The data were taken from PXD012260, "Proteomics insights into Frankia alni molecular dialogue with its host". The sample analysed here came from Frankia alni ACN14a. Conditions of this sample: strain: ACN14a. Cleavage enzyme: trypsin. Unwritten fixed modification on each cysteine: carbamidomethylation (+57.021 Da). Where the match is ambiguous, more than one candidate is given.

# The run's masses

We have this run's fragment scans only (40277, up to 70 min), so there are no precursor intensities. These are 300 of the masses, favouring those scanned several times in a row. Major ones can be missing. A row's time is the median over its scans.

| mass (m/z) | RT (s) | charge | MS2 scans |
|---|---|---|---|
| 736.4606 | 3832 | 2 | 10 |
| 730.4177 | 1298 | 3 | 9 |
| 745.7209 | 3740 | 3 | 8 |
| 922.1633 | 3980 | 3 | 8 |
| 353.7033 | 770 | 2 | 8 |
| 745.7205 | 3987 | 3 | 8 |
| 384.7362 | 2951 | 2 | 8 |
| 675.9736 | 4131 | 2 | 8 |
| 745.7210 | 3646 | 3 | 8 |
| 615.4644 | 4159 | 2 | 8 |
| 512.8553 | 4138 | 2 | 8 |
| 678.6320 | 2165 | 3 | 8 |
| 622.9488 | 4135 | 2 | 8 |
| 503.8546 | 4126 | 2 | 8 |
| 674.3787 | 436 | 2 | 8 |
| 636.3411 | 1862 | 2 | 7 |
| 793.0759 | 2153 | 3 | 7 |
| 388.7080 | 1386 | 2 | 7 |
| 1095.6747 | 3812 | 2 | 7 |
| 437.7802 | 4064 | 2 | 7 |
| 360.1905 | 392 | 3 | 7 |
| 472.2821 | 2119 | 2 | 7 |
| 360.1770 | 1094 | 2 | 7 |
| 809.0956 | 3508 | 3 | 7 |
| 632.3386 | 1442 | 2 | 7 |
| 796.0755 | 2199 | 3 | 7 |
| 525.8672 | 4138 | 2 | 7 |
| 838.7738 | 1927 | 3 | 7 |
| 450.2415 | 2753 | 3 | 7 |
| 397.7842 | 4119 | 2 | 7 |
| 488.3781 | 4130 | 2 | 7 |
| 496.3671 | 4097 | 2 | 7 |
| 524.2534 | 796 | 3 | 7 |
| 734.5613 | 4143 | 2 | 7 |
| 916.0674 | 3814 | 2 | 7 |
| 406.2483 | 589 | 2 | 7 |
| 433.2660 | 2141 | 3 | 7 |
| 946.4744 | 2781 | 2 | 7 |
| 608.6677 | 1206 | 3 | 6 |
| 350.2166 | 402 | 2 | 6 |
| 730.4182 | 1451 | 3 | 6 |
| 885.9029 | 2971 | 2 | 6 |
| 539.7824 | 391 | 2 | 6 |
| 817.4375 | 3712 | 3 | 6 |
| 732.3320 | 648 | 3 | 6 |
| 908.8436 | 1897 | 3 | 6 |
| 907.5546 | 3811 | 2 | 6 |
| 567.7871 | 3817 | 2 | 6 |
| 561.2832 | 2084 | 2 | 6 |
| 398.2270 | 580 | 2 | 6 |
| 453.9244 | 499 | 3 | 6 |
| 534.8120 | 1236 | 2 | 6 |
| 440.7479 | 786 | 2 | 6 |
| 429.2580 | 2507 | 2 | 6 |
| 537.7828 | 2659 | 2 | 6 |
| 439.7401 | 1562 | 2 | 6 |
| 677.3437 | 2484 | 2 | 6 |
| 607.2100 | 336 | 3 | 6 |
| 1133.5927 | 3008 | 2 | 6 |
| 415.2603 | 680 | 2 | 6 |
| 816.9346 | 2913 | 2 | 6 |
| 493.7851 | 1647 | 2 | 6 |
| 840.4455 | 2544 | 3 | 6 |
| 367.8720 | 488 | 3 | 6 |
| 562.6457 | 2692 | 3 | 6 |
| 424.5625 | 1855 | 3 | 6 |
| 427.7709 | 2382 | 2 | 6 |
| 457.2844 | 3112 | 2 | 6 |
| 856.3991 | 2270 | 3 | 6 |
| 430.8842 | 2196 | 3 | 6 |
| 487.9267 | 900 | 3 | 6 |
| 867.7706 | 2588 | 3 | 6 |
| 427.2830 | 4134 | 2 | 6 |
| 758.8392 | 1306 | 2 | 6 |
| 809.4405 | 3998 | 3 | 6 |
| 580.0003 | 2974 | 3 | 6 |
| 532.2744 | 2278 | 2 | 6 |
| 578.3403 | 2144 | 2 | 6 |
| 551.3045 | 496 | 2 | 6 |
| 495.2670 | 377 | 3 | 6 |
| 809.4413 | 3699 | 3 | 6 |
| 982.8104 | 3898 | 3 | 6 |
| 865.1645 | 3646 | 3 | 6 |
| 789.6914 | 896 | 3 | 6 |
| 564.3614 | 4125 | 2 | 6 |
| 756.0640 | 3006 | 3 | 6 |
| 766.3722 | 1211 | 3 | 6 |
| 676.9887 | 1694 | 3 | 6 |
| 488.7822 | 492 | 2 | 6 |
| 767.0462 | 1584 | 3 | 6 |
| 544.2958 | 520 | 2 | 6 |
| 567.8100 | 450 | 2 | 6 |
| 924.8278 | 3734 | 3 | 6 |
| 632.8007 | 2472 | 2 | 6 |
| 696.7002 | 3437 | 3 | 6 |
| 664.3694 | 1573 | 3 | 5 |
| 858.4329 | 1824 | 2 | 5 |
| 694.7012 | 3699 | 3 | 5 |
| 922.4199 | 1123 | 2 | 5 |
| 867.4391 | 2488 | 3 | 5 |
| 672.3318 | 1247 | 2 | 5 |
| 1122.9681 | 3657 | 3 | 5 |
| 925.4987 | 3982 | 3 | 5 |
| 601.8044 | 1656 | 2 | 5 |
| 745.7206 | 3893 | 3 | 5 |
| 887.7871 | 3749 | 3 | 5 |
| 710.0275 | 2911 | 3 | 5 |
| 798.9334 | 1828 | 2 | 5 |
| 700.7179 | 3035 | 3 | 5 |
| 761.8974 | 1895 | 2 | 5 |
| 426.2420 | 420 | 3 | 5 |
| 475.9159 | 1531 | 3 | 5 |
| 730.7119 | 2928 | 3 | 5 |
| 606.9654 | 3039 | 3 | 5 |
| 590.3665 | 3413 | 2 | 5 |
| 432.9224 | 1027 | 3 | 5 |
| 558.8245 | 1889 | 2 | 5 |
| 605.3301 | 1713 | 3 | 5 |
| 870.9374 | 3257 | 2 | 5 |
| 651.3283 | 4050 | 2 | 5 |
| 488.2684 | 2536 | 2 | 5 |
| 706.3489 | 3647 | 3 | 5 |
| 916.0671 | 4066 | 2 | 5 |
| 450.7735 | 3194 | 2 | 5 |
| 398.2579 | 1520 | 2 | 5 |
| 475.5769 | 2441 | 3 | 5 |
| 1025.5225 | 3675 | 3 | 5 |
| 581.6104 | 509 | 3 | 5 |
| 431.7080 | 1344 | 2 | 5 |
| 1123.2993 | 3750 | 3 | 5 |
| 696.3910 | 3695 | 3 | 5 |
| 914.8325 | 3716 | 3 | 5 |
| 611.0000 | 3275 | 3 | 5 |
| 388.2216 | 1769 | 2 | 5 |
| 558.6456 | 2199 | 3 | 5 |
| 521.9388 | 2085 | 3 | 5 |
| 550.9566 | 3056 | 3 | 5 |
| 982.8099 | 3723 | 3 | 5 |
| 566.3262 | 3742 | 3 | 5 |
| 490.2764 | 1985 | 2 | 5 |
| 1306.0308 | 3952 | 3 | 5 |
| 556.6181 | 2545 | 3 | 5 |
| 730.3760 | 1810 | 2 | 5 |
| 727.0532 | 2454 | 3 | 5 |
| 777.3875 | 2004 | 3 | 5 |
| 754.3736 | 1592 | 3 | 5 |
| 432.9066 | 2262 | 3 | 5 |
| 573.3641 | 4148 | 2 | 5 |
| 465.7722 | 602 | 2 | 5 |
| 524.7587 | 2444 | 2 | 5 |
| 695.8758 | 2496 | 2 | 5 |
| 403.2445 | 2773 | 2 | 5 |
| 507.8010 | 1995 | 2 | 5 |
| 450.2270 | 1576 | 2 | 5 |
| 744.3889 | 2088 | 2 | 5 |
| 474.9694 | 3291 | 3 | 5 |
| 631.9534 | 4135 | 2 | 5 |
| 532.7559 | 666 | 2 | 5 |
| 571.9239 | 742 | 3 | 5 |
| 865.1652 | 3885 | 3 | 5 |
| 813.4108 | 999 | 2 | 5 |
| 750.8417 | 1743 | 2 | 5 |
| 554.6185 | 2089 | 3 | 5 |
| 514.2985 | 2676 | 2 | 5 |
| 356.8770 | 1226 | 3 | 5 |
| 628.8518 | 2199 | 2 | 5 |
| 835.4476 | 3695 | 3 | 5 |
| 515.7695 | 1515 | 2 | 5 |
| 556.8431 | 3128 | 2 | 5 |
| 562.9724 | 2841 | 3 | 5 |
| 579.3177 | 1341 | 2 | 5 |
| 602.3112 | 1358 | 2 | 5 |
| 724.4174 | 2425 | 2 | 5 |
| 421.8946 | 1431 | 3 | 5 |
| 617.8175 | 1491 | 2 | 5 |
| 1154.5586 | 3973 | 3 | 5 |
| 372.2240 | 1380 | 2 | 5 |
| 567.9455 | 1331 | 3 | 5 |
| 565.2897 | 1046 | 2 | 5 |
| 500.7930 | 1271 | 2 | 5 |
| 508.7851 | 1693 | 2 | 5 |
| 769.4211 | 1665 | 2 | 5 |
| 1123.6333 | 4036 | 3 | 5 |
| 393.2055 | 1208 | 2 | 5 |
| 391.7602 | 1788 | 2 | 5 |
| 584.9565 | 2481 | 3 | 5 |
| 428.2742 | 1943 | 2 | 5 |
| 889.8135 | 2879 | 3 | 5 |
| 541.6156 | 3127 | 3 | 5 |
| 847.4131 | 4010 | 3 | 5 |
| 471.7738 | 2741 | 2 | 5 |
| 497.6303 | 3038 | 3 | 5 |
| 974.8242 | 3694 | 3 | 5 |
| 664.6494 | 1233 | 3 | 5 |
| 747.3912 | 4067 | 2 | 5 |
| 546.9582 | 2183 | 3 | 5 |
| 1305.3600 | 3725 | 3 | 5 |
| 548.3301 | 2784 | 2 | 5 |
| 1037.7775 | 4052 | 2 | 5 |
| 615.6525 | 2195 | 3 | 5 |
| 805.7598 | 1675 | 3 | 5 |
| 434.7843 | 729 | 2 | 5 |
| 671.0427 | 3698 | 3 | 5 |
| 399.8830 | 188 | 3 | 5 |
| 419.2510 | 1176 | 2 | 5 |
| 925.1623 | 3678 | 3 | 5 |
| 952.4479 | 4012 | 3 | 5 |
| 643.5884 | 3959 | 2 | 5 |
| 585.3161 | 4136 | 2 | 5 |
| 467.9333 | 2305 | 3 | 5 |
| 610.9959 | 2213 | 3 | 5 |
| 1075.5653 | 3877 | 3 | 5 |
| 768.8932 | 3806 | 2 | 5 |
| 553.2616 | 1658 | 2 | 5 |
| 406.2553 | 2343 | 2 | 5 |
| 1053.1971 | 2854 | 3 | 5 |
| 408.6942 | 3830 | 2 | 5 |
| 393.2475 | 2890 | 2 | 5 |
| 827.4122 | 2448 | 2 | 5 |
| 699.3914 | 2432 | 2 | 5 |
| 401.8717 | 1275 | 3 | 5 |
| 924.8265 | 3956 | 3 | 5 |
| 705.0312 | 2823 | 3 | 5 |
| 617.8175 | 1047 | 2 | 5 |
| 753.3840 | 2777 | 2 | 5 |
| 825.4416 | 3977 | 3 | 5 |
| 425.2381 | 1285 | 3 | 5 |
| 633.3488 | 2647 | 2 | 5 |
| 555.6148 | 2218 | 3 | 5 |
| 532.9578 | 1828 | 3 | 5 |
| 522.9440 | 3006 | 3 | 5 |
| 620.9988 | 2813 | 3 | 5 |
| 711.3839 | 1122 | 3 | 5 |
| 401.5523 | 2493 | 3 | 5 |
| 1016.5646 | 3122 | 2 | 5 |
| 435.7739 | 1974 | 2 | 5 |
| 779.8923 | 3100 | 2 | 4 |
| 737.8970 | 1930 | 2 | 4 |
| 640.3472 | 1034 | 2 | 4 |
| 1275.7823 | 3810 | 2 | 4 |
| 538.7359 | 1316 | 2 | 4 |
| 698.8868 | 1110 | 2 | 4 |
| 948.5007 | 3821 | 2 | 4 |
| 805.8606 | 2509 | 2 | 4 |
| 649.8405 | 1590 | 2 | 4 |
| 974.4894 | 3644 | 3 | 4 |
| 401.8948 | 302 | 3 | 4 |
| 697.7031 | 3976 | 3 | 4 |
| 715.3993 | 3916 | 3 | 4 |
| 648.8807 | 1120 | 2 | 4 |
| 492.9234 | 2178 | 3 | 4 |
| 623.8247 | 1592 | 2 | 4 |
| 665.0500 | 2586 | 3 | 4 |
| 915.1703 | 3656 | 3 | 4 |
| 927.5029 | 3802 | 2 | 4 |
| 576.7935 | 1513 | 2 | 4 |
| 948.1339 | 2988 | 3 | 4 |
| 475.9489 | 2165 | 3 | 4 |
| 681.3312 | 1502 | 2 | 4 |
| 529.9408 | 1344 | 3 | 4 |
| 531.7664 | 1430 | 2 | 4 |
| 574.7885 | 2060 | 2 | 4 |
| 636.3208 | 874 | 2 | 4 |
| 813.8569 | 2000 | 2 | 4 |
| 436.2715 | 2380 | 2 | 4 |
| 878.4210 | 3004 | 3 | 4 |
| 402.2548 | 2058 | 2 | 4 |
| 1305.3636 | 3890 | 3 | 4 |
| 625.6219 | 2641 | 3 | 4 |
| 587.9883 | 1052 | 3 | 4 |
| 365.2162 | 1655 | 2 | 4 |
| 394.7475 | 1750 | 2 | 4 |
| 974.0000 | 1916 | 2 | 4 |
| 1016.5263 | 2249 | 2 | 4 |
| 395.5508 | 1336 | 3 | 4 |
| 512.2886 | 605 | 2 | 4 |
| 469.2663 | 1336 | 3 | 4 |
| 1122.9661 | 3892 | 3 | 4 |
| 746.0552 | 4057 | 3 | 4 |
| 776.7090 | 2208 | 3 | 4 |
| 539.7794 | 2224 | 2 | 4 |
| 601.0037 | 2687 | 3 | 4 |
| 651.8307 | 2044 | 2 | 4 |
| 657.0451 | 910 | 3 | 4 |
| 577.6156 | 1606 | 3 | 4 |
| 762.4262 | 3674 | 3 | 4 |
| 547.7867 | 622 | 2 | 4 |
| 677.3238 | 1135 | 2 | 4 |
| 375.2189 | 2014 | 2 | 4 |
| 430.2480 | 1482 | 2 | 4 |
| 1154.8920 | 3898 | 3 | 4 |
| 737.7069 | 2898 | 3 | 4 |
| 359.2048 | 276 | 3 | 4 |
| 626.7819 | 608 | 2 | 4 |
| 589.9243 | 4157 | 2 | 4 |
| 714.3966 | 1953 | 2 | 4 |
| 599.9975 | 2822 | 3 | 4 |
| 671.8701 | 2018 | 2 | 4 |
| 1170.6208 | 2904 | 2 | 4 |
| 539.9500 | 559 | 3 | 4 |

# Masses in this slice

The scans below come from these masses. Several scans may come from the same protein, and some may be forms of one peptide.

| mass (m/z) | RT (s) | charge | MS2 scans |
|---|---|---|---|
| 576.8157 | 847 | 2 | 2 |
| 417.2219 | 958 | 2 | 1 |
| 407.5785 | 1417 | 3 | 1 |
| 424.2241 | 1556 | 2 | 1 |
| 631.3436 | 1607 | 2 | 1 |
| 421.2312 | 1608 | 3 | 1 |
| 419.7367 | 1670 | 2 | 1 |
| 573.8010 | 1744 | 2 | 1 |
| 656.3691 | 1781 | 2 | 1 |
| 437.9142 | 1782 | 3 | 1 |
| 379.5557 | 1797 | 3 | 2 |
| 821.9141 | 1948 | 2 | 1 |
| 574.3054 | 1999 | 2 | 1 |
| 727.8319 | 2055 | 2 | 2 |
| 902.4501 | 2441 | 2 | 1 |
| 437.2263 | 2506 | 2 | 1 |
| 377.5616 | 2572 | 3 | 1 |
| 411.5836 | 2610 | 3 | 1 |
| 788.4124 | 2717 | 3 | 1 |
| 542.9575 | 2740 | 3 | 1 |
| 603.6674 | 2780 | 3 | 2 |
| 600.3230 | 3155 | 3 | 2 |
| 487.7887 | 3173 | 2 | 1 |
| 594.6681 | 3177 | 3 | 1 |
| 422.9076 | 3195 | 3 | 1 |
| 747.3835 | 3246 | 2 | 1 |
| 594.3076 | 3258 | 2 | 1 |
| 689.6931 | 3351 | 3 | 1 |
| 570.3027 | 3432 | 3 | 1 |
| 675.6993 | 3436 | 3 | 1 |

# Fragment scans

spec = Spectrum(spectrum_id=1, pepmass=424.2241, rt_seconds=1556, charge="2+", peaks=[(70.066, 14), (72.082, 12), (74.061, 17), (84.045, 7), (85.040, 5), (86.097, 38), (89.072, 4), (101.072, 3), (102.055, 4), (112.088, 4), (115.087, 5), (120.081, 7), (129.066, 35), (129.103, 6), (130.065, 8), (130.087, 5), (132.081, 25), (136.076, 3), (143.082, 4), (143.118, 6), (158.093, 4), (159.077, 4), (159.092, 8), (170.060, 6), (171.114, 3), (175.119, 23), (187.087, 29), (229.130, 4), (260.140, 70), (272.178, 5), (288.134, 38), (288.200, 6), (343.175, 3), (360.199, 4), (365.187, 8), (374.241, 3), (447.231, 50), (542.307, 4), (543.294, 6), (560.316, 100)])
Annotation:
ion	m/z
a1	74.061
immonium L/I	86.097
immonium R-NH3	112.088
y1-NH3	158.093
immonium W	159.092
y1	175.119
y2-NH3	229.130
a2	260.140
b2	288.134
y3-NH3	343.175
y3	360.199
y6-NH3++	365.187
y4	447.231
y5-H2O	542.307
y5-NH3	543.294
y5	560.316
Interpretation: TWISNAR
How sure: high
Alternative assignments: -
From: Acyl-CoA dehydrogenase (FRAAL3416, Q0RK98)

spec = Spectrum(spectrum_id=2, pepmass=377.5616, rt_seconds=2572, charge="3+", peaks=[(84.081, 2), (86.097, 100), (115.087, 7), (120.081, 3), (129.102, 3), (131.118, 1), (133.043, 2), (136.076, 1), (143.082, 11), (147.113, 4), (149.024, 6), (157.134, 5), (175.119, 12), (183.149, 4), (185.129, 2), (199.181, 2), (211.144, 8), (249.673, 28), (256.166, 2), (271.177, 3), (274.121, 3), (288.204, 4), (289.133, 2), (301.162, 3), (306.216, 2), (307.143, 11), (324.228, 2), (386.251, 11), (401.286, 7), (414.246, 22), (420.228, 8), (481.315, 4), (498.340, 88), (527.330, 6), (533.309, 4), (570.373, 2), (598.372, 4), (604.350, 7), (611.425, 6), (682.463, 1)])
Annotation:
ion	m/z
immonium K-NH3	84.081
immonium L/I	86.097
y1-H2O	129.102
immonium C(cam)	133.043
y1	147.113
int(IA-CO)	157.134
int(IA)	185.129
int(LC)	274.121
y2-H2O	289.133
b3	301.162
y2	307.143
a4	386.251
b4	414.246
y3	420.228
b5	527.330
y4	533.309
a6	570.373
b6	598.372
y5	604.350
Interpretation: RSGLIALLCK
How sure: high
Alternative assignments: -
From: Acyl-CoA dehydrogenase (FRAAL3416, Q0RK98)
Probably co-isolated: AAIPLLR/2 at m/z 377.25, with b2 143.082, y1 175.119, b3 256.166, y2 288.204, y3 401.286, y4 498.340, y5 611.425, y6 682.463

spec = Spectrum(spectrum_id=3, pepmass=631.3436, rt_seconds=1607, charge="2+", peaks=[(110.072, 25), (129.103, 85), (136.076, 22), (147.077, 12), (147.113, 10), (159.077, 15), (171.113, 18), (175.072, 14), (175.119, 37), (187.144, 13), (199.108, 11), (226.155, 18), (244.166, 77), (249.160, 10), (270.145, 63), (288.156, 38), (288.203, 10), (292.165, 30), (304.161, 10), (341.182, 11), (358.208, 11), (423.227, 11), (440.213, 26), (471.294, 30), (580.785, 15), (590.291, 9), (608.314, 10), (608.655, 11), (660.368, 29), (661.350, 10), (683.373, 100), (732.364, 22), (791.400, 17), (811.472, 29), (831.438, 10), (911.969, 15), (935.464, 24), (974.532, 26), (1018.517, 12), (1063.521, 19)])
Annotation:
ion	m/z
y1-H2O	129.103
immonium Y	136.076
a2	147.077
y1	147.113
b2	175.072
y2-H2O	226.155
y2	244.166
b3-H2O	270.145
b3	288.156
int(YK)	292.165
y3-NH3	341.182
y3	358.208
int(PDLN)	440.213
y4	471.294
y6	683.373
b7	791.400
y7	811.472
y8	974.532
b9	1018.517
Interpretation: SSLYKPDLNPK
How sure: high
Alternative assignments: -
From: GH26 domain-containing protein (FRAAL1792, Q0RPT5)

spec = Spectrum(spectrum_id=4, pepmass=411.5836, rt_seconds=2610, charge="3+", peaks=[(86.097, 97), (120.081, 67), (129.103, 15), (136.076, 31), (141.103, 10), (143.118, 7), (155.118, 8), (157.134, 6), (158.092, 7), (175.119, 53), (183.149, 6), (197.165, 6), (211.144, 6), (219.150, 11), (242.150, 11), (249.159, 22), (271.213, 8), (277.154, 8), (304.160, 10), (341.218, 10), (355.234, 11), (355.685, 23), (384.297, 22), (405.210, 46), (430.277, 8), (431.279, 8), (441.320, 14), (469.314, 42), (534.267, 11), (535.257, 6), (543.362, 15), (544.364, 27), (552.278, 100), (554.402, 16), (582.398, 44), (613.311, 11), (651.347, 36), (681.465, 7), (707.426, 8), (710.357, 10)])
Annotation:
ion	m/z
immonium L/I	86.097
immonium F	120.081
y1-NH3	158.092
y1	175.119
b2-NH3	211.144
int(GLA)	242.150
y2	304.160
int(VGLA)	341.218
int(GLAI)	355.234
y3	405.210
a5	441.320
b5	469.314
y4-H2O	534.267
y4-NH3	535.257
y4	552.278
a6	554.402
b6	582.398
y5	651.347
b7	681.465
Interpretation: KVGLAIVFTER
How sure: high
Alternative assignments: -
From: GH26 domain-containing protein (FRAAL1792, Q0RPT5)

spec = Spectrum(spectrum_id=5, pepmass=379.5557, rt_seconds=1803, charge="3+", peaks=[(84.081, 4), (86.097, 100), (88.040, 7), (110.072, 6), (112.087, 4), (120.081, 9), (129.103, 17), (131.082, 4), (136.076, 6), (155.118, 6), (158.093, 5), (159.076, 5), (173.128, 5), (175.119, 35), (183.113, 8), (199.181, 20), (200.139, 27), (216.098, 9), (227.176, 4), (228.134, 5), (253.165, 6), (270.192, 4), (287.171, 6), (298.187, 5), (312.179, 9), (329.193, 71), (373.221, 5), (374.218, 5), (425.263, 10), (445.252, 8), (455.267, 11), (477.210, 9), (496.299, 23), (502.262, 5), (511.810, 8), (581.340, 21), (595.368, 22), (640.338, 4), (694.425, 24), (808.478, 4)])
Annotation:
ion	m/z
immonium L/I	86.097
immonium H	110.072
immonium R-NH3	112.087
int(TG-CO)	131.082
y1-NH3	158.093
int(TG)	159.076
y1	175.119
a2	200.139
int(TGG)	216.098
b2	228.134
y5++	298.187
y2	312.179
y3	425.263
y9++	455.267
y4	496.299
y10++	511.810
y5	595.368
y8	808.478
Interpretation: NLTGGVVALHR
How sure: high
Alternative assignments: -
From: Demethylmenaquinone methyltransferase (menG, Q0RRX2)

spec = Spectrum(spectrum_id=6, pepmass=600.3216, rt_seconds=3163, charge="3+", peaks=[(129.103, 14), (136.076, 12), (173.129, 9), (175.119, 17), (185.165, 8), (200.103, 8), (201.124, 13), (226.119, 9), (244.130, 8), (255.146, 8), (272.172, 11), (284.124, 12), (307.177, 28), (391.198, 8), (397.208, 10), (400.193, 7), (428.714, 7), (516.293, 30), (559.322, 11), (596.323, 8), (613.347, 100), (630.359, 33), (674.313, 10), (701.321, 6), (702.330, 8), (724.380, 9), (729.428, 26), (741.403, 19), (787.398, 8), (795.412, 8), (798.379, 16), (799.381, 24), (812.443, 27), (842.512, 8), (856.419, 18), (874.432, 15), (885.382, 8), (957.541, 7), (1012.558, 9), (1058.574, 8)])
Annotation:
ion	m/z
int(LS-CO)	173.129
y1	175.119
int(AQ)	200.103
int(LS)	201.124
b2-H2O	226.119
b2	244.130
y2-NH3	255.146
y2	272.172
int(PGE)	284.124
y5++	307.177
b3	391.198
int(PGEL)	397.208
b8-H2O++	428.714
y4	516.293
y5-NH3	596.323
y5	613.347
b6	674.313
y6-NH3	724.380
y6	741.403
b7	787.398
y7-NH3	795.412
y7	812.443
b8-H2O	856.419
b8	874.432
y9	1012.558
Interpretation: DKFPGELSIAQPPFPR
How sure: high
Alternative assignments: -
From: GH26 domain-containing protein (FRAAL1792, Q0RPT5)

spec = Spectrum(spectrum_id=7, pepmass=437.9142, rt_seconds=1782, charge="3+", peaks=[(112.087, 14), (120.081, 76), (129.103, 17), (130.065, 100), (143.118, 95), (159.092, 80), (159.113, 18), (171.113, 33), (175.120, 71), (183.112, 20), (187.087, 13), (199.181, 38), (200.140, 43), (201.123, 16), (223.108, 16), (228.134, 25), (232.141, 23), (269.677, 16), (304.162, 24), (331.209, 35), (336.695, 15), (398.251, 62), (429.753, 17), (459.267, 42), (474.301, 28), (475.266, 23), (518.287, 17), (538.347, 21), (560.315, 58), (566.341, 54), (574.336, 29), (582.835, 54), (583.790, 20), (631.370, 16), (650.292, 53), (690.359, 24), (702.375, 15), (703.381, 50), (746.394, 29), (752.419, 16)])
Annotation:
ion	m/z
immonium R-NH3	112.087
immonium W	159.092
y1	175.120
y2	232.141
y3	331.209
b3	398.251
y4	459.267
a5	538.347
y5	560.315
b5	566.341
y6	746.394
b6	752.419
Interpretation: LRQPAWTQVGR
How sure: high
Alternative assignments: -
From: Methyltransferase type 11 domain-containing protein (FRAAL6791, Q0RAX6)

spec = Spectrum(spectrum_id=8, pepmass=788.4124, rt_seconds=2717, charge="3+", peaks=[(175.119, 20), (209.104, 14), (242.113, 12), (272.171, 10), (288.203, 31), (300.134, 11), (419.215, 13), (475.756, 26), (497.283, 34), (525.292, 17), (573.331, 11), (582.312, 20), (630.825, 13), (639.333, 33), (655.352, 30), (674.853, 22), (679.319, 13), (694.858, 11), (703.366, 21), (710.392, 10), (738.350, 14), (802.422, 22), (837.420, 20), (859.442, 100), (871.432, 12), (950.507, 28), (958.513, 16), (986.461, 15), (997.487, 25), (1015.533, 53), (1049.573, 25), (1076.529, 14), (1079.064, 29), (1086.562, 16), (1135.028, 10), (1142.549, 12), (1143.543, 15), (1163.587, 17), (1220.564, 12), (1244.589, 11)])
Annotation:
ion	m/z
y1	175.119
y2	272.171
b7++	419.215
b8++	475.756
y5	497.283
b9++	525.292
b10++	582.312
b11-NH3++	630.825
b11++	639.333
y7	655.352
b12++	674.853
b13++	703.366
b6	738.350
y8	802.422
b7	837.420
y9	859.442
b8	950.507
y10	958.513
y11	1015.533
b9	1049.573
y12	1086.562
Interpretation: HTDRLDVLVNNAGVGFGTPGAPR
How sure: high
Alternative assignments: -
From: Uncharacterized protein (FRAAL2890, Q0RLS0)

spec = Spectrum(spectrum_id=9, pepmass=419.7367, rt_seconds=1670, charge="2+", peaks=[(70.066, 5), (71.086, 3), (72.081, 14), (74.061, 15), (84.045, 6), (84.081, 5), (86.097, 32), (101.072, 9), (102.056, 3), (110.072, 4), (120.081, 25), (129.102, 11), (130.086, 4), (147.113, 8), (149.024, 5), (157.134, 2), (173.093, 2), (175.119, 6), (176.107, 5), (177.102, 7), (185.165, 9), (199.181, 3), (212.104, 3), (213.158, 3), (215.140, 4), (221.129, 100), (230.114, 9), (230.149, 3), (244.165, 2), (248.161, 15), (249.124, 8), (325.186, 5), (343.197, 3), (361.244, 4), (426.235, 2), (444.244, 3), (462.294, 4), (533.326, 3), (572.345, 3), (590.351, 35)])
Annotation:
ion	m/z
a1	74.061
immonium K-NH3	84.081
immonium L/I	86.097
immonium F	120.081
y1-H2O	129.102
y1-NH3	130.086
y1	147.113
int(AT)	173.093
int(GAT-H2O)	212.104
int(TL)	215.140
a2	221.129
int(GAT)	230.114
y2-H2O	230.149
y2	248.161
b2	249.124
int(GATL)	343.197
y3	361.244
y4	462.294
y5	533.326
y6-H2O	572.345
y6	590.351
Interpretation: TFGATLTK
How sure: high
Alternative assignments: -
From: GH26 domain-containing protein (FRAAL1792, Q0RPT5)

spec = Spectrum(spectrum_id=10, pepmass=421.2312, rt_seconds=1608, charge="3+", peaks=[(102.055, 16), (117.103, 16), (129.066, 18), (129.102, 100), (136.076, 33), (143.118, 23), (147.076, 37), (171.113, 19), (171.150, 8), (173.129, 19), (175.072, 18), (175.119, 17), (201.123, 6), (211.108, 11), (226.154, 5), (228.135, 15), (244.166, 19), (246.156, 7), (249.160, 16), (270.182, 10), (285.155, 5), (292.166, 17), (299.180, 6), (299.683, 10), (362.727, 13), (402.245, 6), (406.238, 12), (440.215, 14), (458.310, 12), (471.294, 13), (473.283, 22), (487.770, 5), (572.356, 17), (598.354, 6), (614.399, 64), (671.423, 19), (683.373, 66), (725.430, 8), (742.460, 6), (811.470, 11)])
The same neutral mass as scan 3, at another charge and at about the same time. Shared peaks include that scan's b2, y2, y4, y6 and y7.
Annotation:
ion	m/z
y1-H2O	129.102
immonium Y	136.076
a2	147.076
b2	175.072
y2-H2O	226.154
y2	244.166
y7++	406.238
int(PDLN)	440.215
y4	471.294
y8++	487.770
y6	683.373
y7	811.470
Interpretation: SSLYKPDLNPK
How sure: high
Alternative assignments: -
From: GH26 domain-containing protein (FRAAL1792, Q0RPT5)

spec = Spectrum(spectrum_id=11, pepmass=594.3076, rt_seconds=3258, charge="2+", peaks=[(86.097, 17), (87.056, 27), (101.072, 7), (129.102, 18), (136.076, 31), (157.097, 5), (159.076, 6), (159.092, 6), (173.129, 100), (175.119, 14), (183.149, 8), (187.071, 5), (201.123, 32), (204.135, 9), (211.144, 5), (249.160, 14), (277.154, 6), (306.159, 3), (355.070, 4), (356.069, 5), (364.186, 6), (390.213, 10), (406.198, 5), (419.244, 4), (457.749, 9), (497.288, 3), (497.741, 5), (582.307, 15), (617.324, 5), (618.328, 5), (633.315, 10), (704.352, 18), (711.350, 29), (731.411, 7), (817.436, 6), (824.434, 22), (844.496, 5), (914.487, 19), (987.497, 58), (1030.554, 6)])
Annotation:
ion	m/z
immonium L/I	86.097
immonium Y	136.076
a2	173.129
y1	175.119
b2	201.123
int(YL-CO)	249.160
int(YL)	277.154
y2	306.159
b3	364.186
int(YLE)	406.198
y3	419.244
y4	582.307
y5	711.350
y6	824.434
y7	987.497
Interpretation: TVYLEYLMR
How sure: high
Alternative assignments: -
From: Demethylmenaquinone methyltransferase (menG, Q0RRX2)

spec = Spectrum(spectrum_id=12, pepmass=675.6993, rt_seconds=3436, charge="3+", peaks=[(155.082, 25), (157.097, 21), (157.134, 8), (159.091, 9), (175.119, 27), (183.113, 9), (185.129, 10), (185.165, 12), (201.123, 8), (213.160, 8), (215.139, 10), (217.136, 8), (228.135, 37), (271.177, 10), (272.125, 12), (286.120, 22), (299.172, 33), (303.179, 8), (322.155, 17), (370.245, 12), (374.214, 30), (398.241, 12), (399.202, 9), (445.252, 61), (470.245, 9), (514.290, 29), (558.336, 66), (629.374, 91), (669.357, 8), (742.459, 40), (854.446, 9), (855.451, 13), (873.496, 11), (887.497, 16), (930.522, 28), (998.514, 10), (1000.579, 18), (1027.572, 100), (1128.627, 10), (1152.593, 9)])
Annotation:
ion	m/z
int(PG)	155.082
b2	157.097
int(LA-CO)	157.134
y1	175.119
int(LA)	185.129
int(LT)	215.139
b3	228.135
a4	271.177
int(VDG)	272.125
b4	299.172
y2	303.179
a5	370.245
y3	374.214
b5	398.241
y4	445.252
int(PGMLA)	470.245
y10++	514.290
y5	558.336
y6	629.374
b8	669.357
y7	742.459
y17-NH3++	855.451
y8	873.496
y9	930.522
b11	998.514
y10	1027.572
y11	1128.627
b13	1152.593
Interpretation: GVAAVDGVDLTPGMLALAAQR
How sure: high
Alternative assignments: -
From: Methyltransferase type 11 domain-containing protein (FRAAL6791, Q0RAX6)

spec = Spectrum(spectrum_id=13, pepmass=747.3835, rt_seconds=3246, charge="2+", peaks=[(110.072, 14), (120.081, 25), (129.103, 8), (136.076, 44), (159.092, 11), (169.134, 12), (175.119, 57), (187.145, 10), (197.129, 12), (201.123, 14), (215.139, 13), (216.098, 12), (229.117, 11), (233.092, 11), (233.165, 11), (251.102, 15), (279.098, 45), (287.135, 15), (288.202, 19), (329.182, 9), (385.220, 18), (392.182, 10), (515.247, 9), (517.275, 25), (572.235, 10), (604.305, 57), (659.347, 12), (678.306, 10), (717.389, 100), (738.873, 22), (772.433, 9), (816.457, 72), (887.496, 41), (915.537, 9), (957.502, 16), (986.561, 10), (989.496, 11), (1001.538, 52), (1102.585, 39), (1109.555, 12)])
Annotation:
ion	m/z
immonium Y	136.076
y1	175.119
int(LT-CO)	187.145
int(LT-H2O)	197.129
int(LS)	201.123
int(LT)	215.139
int(TN)	216.098
int(DL)	229.117
a2	251.102
b2	279.098
int(TNA)	287.135
int(LTN)	329.182
y3-H2O	385.220
b3	392.182
y5	517.275
y6	604.305
b6	678.306
y7	717.389
prec-NH3++	738.873
y8	816.457
y9	887.496
y10	1001.538
y11	1102.585
Interpretation: YDLTNAVLSGGLDR
How sure: high
Alternative assignments: -
From: Demethylmenaquinone methyltransferase (menG, Q0RRX2)

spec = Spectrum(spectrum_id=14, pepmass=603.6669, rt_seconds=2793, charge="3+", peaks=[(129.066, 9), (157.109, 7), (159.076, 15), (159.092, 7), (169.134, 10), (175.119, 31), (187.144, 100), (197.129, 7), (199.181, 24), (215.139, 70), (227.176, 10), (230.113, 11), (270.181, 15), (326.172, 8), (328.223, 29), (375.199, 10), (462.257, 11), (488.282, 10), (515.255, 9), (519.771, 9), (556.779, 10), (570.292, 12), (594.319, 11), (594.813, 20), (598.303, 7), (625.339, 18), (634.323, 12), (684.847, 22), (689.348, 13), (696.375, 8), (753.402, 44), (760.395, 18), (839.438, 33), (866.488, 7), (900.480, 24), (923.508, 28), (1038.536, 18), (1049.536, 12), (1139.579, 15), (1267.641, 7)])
Annotation:
ion	m/z
int(GA)	129.066
y1-H2O	157.109
int(TG)	159.076
y1	175.119
a2	187.144
b2-H2O	197.129
int(IL-CO)	199.181
b2	215.139
int(IL)	227.176
int(TGA)	230.113
b3	328.223
y3	375.199
y9++	462.257
y4	488.282
y10++	519.771
y11++	570.292
y5	625.339
y13++	634.323
y14++	684.847
y6	696.375
y7	753.402
y8	866.488
y9	923.508
y10	1038.536
y11	1139.579
y13	1267.641
Interpretation: TILITGATDGLGAHLAER
How sure: high
Alternative assignments: -
From: Uncharacterized protein (FRAAL2890, Q0RLS0)

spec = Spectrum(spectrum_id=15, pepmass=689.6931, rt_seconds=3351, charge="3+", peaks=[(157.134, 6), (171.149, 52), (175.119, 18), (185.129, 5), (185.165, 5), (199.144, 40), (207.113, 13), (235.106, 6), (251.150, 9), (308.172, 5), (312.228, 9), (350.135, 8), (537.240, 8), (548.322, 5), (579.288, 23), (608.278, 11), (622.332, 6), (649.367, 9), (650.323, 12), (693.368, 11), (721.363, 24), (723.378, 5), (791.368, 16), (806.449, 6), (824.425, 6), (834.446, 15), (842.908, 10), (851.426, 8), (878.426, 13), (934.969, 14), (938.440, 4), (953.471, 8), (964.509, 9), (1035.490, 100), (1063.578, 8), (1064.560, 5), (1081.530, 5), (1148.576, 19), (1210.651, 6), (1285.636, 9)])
Annotation:
ion	m/z
int(LA-CO)	157.134
a2	171.149
y1	175.119
int(LA)	185.129
b2	199.144
int(LH)	251.150
int(GLH)	308.172
b3	312.228
y5	579.288
y7	791.368
y16++	842.908
y17++	878.426
y18++	934.969
y8	938.440
y9	1035.490
y10	1148.576
y11	1285.636
Interpretation: VVLAGGDGLHLPFPDAAFDR
How sure: high
Alternative assignments: -
From: Demethylmenaquinone methyltransferase (menG, Q0RRX2)

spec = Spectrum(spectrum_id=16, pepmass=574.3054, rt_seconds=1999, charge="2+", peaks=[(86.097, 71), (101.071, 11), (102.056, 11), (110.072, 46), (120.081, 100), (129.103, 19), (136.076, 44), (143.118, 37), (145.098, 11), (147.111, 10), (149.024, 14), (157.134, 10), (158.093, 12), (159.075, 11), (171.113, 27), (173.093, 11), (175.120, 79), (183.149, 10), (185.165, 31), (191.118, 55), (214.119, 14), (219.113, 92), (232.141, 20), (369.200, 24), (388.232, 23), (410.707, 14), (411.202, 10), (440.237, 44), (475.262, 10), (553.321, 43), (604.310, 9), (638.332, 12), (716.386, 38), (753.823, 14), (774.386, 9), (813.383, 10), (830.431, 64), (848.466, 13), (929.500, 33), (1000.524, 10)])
Annotation:
ion	m/z
immonium L/I	86.097
immonium H	110.072
immonium F	120.081
immonium Y	136.076
int(AV-CO)	143.118
y1-NH3	158.093
int(AV)	171.113
y1	175.120
a2	191.118
int(VN)	214.119
b2	219.113
y3	369.200
y4	440.237
y5	553.321
y6	716.386
y7	830.431
y8	929.500
Interpretation: FAVNYLAGHR
How sure: high
Alternative assignments: -
From: Uncharacterized protein (FRAAL2890, Q0RLS0)

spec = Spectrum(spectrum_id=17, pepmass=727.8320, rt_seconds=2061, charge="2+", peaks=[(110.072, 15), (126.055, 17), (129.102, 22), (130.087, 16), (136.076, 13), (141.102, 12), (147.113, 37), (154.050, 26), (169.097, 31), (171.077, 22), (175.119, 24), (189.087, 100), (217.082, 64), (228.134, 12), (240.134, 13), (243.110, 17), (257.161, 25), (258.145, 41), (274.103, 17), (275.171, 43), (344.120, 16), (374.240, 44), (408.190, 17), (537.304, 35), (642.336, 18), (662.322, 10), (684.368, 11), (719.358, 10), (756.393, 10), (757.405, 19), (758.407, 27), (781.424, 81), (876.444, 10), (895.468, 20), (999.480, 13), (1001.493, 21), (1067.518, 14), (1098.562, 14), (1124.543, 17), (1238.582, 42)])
Annotation:
ion	m/z
y1-H2O	129.102
y1-NH3	130.087
immonium Y	136.076
y1	147.113
a2	189.087
b2	217.082
int(VQ)	228.134
y2-H2O	257.161
y2-NH3	258.145
b3	274.103
y2	275.171
int(GGDN)	344.120
y3	374.240
int(PFY)	408.190
y4	537.304
y5	684.368
y6	781.424
y7	895.468
y9	1067.518
y10	1124.543
y12	1238.582
Interpretation: SEGGGGDNPFYVQK
How sure: high
Alternative assignments: -
From: GH26 domain-containing protein (FRAAL1792, Q0RPT5)

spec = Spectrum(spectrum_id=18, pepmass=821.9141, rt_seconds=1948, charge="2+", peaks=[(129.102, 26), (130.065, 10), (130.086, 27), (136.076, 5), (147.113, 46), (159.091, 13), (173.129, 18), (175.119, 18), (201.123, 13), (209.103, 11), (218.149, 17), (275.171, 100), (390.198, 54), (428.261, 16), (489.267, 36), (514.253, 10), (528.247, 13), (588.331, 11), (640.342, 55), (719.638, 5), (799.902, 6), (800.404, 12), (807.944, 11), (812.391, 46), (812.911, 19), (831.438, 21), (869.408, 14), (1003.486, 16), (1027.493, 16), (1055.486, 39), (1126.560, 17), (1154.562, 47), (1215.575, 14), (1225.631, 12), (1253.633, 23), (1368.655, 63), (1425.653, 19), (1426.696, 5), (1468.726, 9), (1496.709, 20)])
Annotation:
ion	m/z
y1-H2O	129.102
y1-NH3	130.086
y1	147.113
immonium W	159.091
a2	173.129
b2	201.123
y2	218.149
y3	275.171
y4	390.198
b4	428.261
y5	489.267
b10++	528.247
y6	588.331
b6	640.342
b8	812.391
prec-H2O++	812.911
y8	831.438
b9	869.408
y10	1003.486
a10	1027.493
b10	1055.486
a11	1126.560
b11	1154.562
y12	1215.575
a12	1225.631
b12	1253.633
b13	1368.655
a15	1468.726
b15	1496.709
Interpretation: TVARPDGDGWVVDGAK
How sure: high
Alternative assignments: -
From: Acyl-CoA dehydrogenase (FRAAL3416, Q0RK98)

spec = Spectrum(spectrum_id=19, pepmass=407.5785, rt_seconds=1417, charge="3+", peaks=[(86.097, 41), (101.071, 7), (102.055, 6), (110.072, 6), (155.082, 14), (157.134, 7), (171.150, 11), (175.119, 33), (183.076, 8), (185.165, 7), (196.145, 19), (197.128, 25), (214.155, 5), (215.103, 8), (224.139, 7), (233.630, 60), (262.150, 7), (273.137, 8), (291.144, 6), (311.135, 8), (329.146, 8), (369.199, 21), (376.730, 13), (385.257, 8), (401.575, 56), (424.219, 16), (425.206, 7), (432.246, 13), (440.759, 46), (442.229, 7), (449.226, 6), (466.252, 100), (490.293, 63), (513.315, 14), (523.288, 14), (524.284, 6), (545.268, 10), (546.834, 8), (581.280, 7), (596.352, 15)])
Annotation:
ion	m/z
immonium L/I	86.097
a1	101.071
y1	175.119
a2	214.155
b2-H2O	224.139
y6++	376.730
y3	385.257
prec-H2O+++	401.575
y7-NH3++	432.246
y7++	440.759
y8++	490.293
y9++	546.834
y5	596.352
Interpretation: QLVQRPNPLR
How sure: high
Alternative assignments: -
From: Acyl-CoA dehydrogenase (FRAAL3416, Q0RK98)
Probably co-isolated: QAEIVVDPGHR/3 at m/z 407.55, with b3 329.146, y3 369.199, b4 442.229, y4 466.252, y5 581.280

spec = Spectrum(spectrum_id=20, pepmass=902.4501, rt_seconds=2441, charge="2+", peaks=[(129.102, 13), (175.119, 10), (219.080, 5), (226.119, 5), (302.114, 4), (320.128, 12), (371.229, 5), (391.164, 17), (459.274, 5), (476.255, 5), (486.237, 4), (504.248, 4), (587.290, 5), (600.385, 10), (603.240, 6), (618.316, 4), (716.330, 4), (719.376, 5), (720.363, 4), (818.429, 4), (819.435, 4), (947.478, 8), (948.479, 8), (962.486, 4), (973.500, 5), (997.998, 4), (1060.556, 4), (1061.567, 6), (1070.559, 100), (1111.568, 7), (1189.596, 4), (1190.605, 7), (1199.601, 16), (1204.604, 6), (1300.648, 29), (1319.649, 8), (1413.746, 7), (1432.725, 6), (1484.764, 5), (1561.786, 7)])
Annotation:
ion	m/z
y1	175.119
int(M(+15.99)A)	219.080
b3-H2O	302.114
b3	320.128
b4	391.164
a5	476.255
b5-H2O	486.237
b5	504.248
b6-H2O	587.290
y5	600.385
b7-H2O	716.330
y10	973.500
y11	1070.559
y12	1199.601
y13	1300.648
y14	1413.746
y15	1484.764
Interpretation: ATM(+15.99)ALTEPGGGSDLQALR
How sure: fairly high
Alternative assignments: -
From: Acyl-CoA dehydrogenase (FRAAL3416, Q0RK98)
Probably co-isolated: LKELEEIEVTGGTEVR/2 at m/z 901.48, with b3 371.229, y6 618.316, y9 947.478, y10 1060.556

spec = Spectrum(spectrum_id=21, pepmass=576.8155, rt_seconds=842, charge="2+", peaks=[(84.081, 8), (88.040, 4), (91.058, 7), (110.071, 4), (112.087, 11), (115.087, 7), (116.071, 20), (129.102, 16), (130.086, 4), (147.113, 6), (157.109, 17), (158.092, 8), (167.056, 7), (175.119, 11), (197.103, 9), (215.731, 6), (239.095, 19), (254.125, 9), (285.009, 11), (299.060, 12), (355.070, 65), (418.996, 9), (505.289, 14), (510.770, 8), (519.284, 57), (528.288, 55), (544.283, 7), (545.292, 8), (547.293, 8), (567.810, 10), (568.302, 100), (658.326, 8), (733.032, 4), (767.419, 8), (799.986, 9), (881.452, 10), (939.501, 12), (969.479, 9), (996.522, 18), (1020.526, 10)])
Annotation:
ion	m/z
immonium R-NH3	112.087
y1	116.071
b2-NH3	197.103
b12-NH3++	510.770
b12++	519.284
prec-H2O++	567.810
prec-NH3++	568.302
y8	658.326
b9	767.419
b11	881.452
y11	939.501
y12	996.522
b12-NH3	1020.526
Interpretation: RGPALSGGAGGRP
How sure: high
Alternative assignments: -
From: Methyltransferase type 11 domain-containing protein (FRAAL6791, Q0RAX6)

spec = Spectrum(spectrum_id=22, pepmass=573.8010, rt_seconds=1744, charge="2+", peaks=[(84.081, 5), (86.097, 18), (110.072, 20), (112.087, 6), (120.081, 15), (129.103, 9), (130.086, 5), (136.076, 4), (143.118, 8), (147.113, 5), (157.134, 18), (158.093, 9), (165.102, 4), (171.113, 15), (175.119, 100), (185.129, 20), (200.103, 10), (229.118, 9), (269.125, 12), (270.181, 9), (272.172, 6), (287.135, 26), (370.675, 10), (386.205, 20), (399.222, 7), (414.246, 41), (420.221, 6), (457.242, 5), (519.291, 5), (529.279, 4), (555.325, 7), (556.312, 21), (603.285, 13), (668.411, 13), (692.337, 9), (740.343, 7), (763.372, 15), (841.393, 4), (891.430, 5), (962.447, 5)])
Annotation:
ion	m/z
immonium L/I	86.097
immonium R-NH3	112.087
immonium Y	136.076
a2	157.134
y1-NH3	158.093
y1	175.119
b2	185.129
int(AQ)	200.103
y4	414.246
y5	529.279
y6	692.337
y7	763.372
y8	891.430
Interpretation: ALAQAYDPAAR
How sure: high
Alternative assignments: -
From: Uncharacterized protein (FRAAL2890, Q0RLS0)

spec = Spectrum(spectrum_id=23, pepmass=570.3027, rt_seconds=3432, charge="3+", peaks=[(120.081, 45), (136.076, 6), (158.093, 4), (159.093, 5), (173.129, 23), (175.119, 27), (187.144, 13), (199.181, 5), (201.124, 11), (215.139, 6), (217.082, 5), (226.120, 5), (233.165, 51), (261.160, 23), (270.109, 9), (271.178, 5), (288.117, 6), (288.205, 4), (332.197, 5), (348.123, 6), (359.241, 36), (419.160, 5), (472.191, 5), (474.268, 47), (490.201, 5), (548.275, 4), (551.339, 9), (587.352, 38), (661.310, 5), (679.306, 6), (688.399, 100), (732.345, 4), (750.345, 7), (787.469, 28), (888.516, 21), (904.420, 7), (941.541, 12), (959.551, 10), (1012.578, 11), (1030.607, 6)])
Annotation:
ion	m/z
immonium F	120.081
y1-NH3	158.093
int(TV-CO)	173.129
y1	175.119
int(TL-CO)	187.144
int(TV)	201.124
int(TL)	215.139
int(SE)	217.082
a2	233.165
b2	261.160
int(ASE-H2O)	270.109
y2-NH3	271.178
int(ASE)	288.117
y2	288.205
b3	332.197
int(SEM)	348.123
y3	359.241
int(ASEM)	419.160
y4	474.268
b5	548.275
y5	587.352
b6	679.306
y6	688.399
b7-H2O	732.345
b7	750.345
y7	787.469
y8	888.516
b9-H2O	904.420
y9-H2O	941.541
y9	959.551
y10-H2O	1012.578
Interpretation: LFASEMAATVTLDAIR
How sure: high
Alternative assignments: -
From: Acyl-CoA dehydrogenase (FRAAL3416, Q0RK98)

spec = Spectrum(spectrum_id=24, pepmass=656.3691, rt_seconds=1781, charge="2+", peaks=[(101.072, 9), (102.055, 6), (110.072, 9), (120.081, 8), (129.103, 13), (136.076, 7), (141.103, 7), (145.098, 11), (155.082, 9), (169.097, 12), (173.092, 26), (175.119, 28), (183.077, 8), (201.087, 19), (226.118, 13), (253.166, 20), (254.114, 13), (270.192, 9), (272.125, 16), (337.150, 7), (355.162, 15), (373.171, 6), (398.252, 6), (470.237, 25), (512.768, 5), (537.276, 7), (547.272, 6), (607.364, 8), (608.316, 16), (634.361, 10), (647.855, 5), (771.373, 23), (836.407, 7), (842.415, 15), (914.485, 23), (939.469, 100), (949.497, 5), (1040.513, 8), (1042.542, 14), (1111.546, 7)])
Annotation:
ion	m/z
immonium Q	101.072
y1	175.119
b2-NH3	253.166
b2	270.192
b3	398.252
y9-H2O++	512.768
prec-NH3++	647.855
y8	914.485
y9	1042.542
Interpretation: LRQPAWTQVGR
How sure: fairly high
Alternative assignments: -
From: Methyltransferase type 11 domain-containing protein (FRAAL6791, Q0RAX6)
Probably co-isolated: EAATPAYAQYAR/2 at m/z 656.32, with b2 201.087, b3 272.125, b4 373.171, y4 537.276, y5 608.316, y6 771.373, y7 842.415, y8 939.469, y9 1040.513

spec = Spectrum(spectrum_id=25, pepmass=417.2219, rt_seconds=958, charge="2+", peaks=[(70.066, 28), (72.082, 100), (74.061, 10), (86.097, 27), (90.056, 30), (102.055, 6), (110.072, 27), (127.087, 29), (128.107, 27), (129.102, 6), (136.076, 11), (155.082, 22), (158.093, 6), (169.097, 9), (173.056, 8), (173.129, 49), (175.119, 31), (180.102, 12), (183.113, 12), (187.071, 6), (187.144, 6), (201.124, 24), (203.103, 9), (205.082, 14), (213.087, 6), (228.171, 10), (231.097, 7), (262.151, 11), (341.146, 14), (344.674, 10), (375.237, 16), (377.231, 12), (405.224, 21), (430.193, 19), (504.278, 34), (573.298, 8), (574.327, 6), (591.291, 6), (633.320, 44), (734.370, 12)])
Annotation:
ion	m/z
immonium V	72.082
immonium T	74.061
immonium L/I	86.097
immonium E	102.055
y1-NH3	158.093
a2	173.129
y1	175.119
b2-H2O	183.113
b2	201.124
int(TE-CO)	203.103
int(TE-H2O)	213.087
int(TE)	231.097
y2	262.151
y3	375.237
y4	504.278
y5	633.320
y6	734.370
Interpretation: VTEELSR
How sure: high
Alternative assignments: -
From: Acyl-CoA dehydrogenase (FRAAL3416, Q0RK98)

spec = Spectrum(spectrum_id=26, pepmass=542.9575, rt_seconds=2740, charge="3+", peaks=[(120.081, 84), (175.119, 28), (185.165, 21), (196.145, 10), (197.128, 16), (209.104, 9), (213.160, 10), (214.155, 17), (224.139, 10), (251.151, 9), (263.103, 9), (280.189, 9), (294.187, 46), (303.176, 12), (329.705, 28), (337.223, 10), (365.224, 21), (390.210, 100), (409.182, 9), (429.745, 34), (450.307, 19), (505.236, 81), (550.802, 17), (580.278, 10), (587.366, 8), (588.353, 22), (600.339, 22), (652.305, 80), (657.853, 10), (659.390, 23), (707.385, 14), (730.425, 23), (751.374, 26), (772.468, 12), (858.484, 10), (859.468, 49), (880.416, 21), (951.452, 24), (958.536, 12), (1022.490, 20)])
Annotation:
ion	m/z
immonium F	120.081
y1	175.119
int(HA)	209.104
a2	214.155
b2-H2O	224.139
int(LH)	251.151
int(FD)	263.103
b5-H2O++	294.187
y3	303.176
b6-H2O++	329.705
b3-H2O	337.223
b7-H2O++	365.224
y4	390.210
int(HAAE)	409.182
b8-H2O++	429.745
b4-H2O	450.307
y5	505.236
y11++	580.278
b5-H2O	587.366
b5-NH3	588.353
y6	652.305
b6-NH3	659.390
b7-NH3	730.425
y7	751.374
b8-H2O	858.484
b8-NH3	859.468
y8	880.416
y9	951.452
b9-NH3	958.536
y10	1022.490
Interpretation: QLILHAAEVFDSGAR
How sure: high
Alternative assignments: -
From: Acyl-CoA dehydrogenase (FRAAL3416, Q0RK98)

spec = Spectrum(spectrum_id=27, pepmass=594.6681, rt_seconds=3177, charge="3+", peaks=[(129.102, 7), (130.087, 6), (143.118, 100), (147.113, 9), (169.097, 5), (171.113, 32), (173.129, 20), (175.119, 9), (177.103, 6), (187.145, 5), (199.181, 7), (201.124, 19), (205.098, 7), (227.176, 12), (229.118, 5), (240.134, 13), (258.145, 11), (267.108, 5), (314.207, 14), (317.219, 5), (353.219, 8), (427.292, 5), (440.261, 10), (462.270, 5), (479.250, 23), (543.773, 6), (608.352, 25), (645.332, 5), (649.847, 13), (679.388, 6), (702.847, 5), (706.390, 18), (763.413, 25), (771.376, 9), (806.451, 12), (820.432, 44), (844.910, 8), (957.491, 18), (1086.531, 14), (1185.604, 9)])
Annotation:
ion	m/z
a2	143.118
b2	171.113
int(IS-CO)	173.129
y1	175.119
int(GF-CO)	177.103
int(IL-CO)	199.181
int(IS)	201.124
int(GF)	205.098
int(IL)	227.176
int(VE)	229.118
b3-H2O	240.134
b3	258.145
int(EH)	267.108
int(ISI)	314.207
b4-H2O	353.219
int(ISIL)	427.292
y4	462.270
y9++	479.250
y10++	543.773
y12++	649.847
y13++	706.390
y7	763.413
y15++	806.451
y8	820.432
y9	957.491
y10	1086.531
y11	1185.604
Interpretation: GISILLVEHGPGFTVSR
How sure: high
Alternative assignments: -
From: Acyl-CoA dehydrogenase (FRAAL3416, Q0RK98)

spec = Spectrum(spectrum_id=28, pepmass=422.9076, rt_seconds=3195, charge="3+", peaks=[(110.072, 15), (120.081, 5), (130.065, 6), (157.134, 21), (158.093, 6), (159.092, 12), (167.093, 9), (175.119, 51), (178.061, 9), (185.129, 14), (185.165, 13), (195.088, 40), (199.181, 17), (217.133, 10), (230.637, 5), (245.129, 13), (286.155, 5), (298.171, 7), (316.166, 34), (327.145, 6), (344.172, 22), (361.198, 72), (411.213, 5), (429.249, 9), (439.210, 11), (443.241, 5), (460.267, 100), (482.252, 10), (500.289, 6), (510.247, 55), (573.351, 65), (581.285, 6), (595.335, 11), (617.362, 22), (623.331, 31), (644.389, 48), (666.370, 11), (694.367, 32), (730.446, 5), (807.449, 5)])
Annotation:
ion	m/z
immonium H	110.072
immonium F	120.081
int(AL-CO)	157.134
y1-NH3	158.093
immonium W	159.092
a2	167.093
y1	175.119
int(AL)	185.129
b2	195.088
int(PF-CO)	217.133
y3++	230.637
int(PF)	245.129
int(VW)	286.155
int(PFA)	316.166
y2-NH3	344.172
y2	361.198
a4	411.213
int(PFAL)	429.249
b4	439.210
y3-NH3	443.241
y3	460.267
a5	482.252
int(PFALA)	500.289
b5	510.247
y4	573.351
a6	595.335
b6	623.331
y5	644.389
a7	666.370
b7	694.367
b8	807.449
Interpretation: GHPFALALVWR
How sure: high
Alternative assignments: -
From: Methyltransferase type 11 domain-containing protein (FRAAL6791, Q0RAX6)

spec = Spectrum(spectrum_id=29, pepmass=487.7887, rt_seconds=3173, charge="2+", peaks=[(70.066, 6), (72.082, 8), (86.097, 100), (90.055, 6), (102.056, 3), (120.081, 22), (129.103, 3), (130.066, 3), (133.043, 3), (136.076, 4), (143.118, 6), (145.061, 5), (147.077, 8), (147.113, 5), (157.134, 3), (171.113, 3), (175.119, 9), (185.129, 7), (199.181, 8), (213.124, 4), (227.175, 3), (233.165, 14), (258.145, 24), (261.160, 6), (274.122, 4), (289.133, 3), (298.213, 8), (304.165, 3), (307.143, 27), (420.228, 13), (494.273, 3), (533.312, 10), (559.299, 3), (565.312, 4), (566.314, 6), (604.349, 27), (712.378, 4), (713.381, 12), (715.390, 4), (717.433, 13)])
Against scan 2, the neutral mass is about 156.10 Da lighter. Shared peaks include scan 2's y1, y2, y3, y4 and y5. Shifted by that mass: scan 2's b3 to 145.061 (b2 here), b4 to 258.145 (b3 here).
Annotation:
ion	m/z
immonium L/I	86.097
y1-H2O	129.103
immonium C(cam)	133.043
int(GL-CO)	143.118
b2	145.061
y1	147.113
int(IA-CO)	157.134
int(GL)	171.113
int(IA)	185.129
int(LI-CO)	199.181
int(LI)	227.175
b3	258.145
int(LC)	274.122
y2-H2O	289.133
int(LIA)	298.213
y2	307.143
y3	420.228
y4	533.312
y5	604.349
y6	717.433
Interpretation: SGLIALLCK
How sure: high
Alternative assignments: -
From: Acyl-CoA dehydrogenase (FRAAL3416, Q0RK98)

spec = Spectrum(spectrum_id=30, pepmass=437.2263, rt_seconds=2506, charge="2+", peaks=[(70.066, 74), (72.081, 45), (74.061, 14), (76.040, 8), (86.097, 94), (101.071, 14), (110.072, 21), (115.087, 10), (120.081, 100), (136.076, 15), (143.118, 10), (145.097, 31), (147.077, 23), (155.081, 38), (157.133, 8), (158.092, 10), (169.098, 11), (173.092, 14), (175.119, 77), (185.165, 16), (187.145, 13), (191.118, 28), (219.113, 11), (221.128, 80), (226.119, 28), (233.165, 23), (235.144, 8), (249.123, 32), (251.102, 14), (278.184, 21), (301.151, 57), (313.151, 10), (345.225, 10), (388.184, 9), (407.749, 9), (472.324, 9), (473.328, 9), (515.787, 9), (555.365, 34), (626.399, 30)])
Annotation:
ion	m/z
immonium P	70.066
y1	76.040
immonium L/I	86.097
immonium F	120.081
y2	147.077
int(GPA)	226.119
a2	233.165
y4	301.151
int(GPAS)	313.151
y5	388.184
Interpretation: LFGPASPGAG
How sure: fairly high
Alternative assignments: -
From: GH26 domain-containing protein (FRAAL1792, Q0RPT5)

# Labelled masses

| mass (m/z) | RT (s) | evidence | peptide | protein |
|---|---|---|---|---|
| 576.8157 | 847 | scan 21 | RGPALSGGAGGRP | Methyltransferase type 11 domain-containing protein (Q0RAX6) |
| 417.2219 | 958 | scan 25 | VTEELSR | Acyl-CoA dehydrogenase (Q0RK98) |
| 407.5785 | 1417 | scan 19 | QLVQRPNPLR | Acyl-CoA dehydrogenase (Q0RK98) |
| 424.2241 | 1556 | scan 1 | TWISNAR | Acyl-CoA dehydrogenase (Q0RK98) |
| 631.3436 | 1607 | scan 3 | SSLYKPDLNPK | GH26 domain-containing protein (Q0RPT5) |
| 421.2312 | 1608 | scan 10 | SSLYKPDLNPK | GH26 domain-containing protein (Q0RPT5) |
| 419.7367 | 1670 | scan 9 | TFGATLTK | GH26 domain-containing protein (Q0RPT5) |
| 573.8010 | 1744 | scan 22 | ALAQAYDPAAR | Uncharacterized protein (Q0RLS0) |
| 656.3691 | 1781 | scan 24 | LRQPAWTQVGR | Methyltransferase type 11 domain-containing protein (Q0RAX6) |
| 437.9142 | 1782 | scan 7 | LRQPAWTQVGR | Methyltransferase type 11 domain-containing protein (Q0RAX6) |
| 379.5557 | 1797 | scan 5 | NLTGGVVALHR | menG |
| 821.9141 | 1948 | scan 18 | TVARPDGDGWVVDGAK | Acyl-CoA dehydrogenase (Q0RK98) |
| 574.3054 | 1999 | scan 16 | FAVNYLAGHR | Uncharacterized protein (Q0RLS0) |
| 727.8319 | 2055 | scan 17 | SEGGGGDNPFYVQK | GH26 domain-containing protein (Q0RPT5) |
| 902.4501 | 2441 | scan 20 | ATM(+15.99)ALTEPGGGSDLQALR | Acyl-CoA dehydrogenase (Q0RK98) |
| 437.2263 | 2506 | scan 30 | LFGPASPGAG | GH26 domain-containing protein (Q0RPT5) |
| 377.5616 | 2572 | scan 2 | RSGLIALLCK | Acyl-CoA dehydrogenase (Q0RK98) |
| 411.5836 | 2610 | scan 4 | KVGLAIVFTER | GH26 domain-containing protein (Q0RPT5) |
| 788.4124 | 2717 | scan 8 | HTDRLDVLVNNAGVGFGTPGAPR | Uncharacterized protein (Q0RLS0) |
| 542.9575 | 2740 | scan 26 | QLILHAAEVFDSGAR | Acyl-CoA dehydrogenase (Q0RK98) |
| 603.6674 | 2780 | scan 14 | TILITGATDGLGAHLAER | Uncharacterized protein (Q0RLS0) |
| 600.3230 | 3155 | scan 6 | DKFPGELSIAQPPFPR | GH26 domain-containing protein (Q0RPT5) |
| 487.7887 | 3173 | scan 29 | SGLIALLCK | Acyl-CoA dehydrogenase (Q0RK98) |
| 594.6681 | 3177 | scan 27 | GISILLVEHGPGFTVSR | Acyl-CoA dehydrogenase (Q0RK98) |
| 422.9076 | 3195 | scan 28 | GHPFALALVWR | Methyltransferase type 11 domain-containing protein (Q0RAX6) |
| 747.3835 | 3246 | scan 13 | YDLTNAVLSGGLDR | menG |
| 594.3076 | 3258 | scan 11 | TVYLEYLMR | menG |
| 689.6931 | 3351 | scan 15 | VVLAGGDGLHLPFPDAAFDR | menG |
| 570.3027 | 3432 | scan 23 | LFASEMAATVTLDAIR | Acyl-CoA dehydrogenase (Q0RK98) |
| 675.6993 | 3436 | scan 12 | GVAAVDGVDLTPGMLALAAQR | Methyltransferase type 11 domain-containing protein (Q0RAX6) |

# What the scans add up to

- Scans 1, 2, 18, 19, 20, 23, 25, 26, 27 and 29: 10 peptides of Acyl-CoA dehydrogenase (FRAAL3416, Q0RK98). These scans cover residues 75-81, 123-173, 184-200, 301-315, 325-340 and 380-389 of its 389 residues.
- Scans 3, 4, 6, 9, 10, 17 and 30: 6 peptides of GH26 domain-containing protein (FRAAL1792, Q0RPT5). These scans cover residues 65-75, 94-109, 127-134, 265-278, 306-316 and 324-333 of its 333 residues.
- Scans 5, 11, 13 and 15: 4 peptides of Demethylmenaquinone methyltransferase (menG, Q0RRX2). These scans cover residues 24-37, 157-176, 221-229 and 277-287 of its 292 residues.
- Scans 7, 12, 21, 24 and 28: 4 peptides of Methyltransferase type 11 domain-containing protein (FRAAL6791, Q0RAX6). These scans cover residues 30-40, 59-79 and 206-229 of its 229 residues.
- Scans 8, 14, 16 and 22: 4 peptides of Uncharacterized protein (FRAAL2890, Q0RLS0). These scans cover residues 5-22, 78-100, 111-120 and 247-257 of its 274 residues.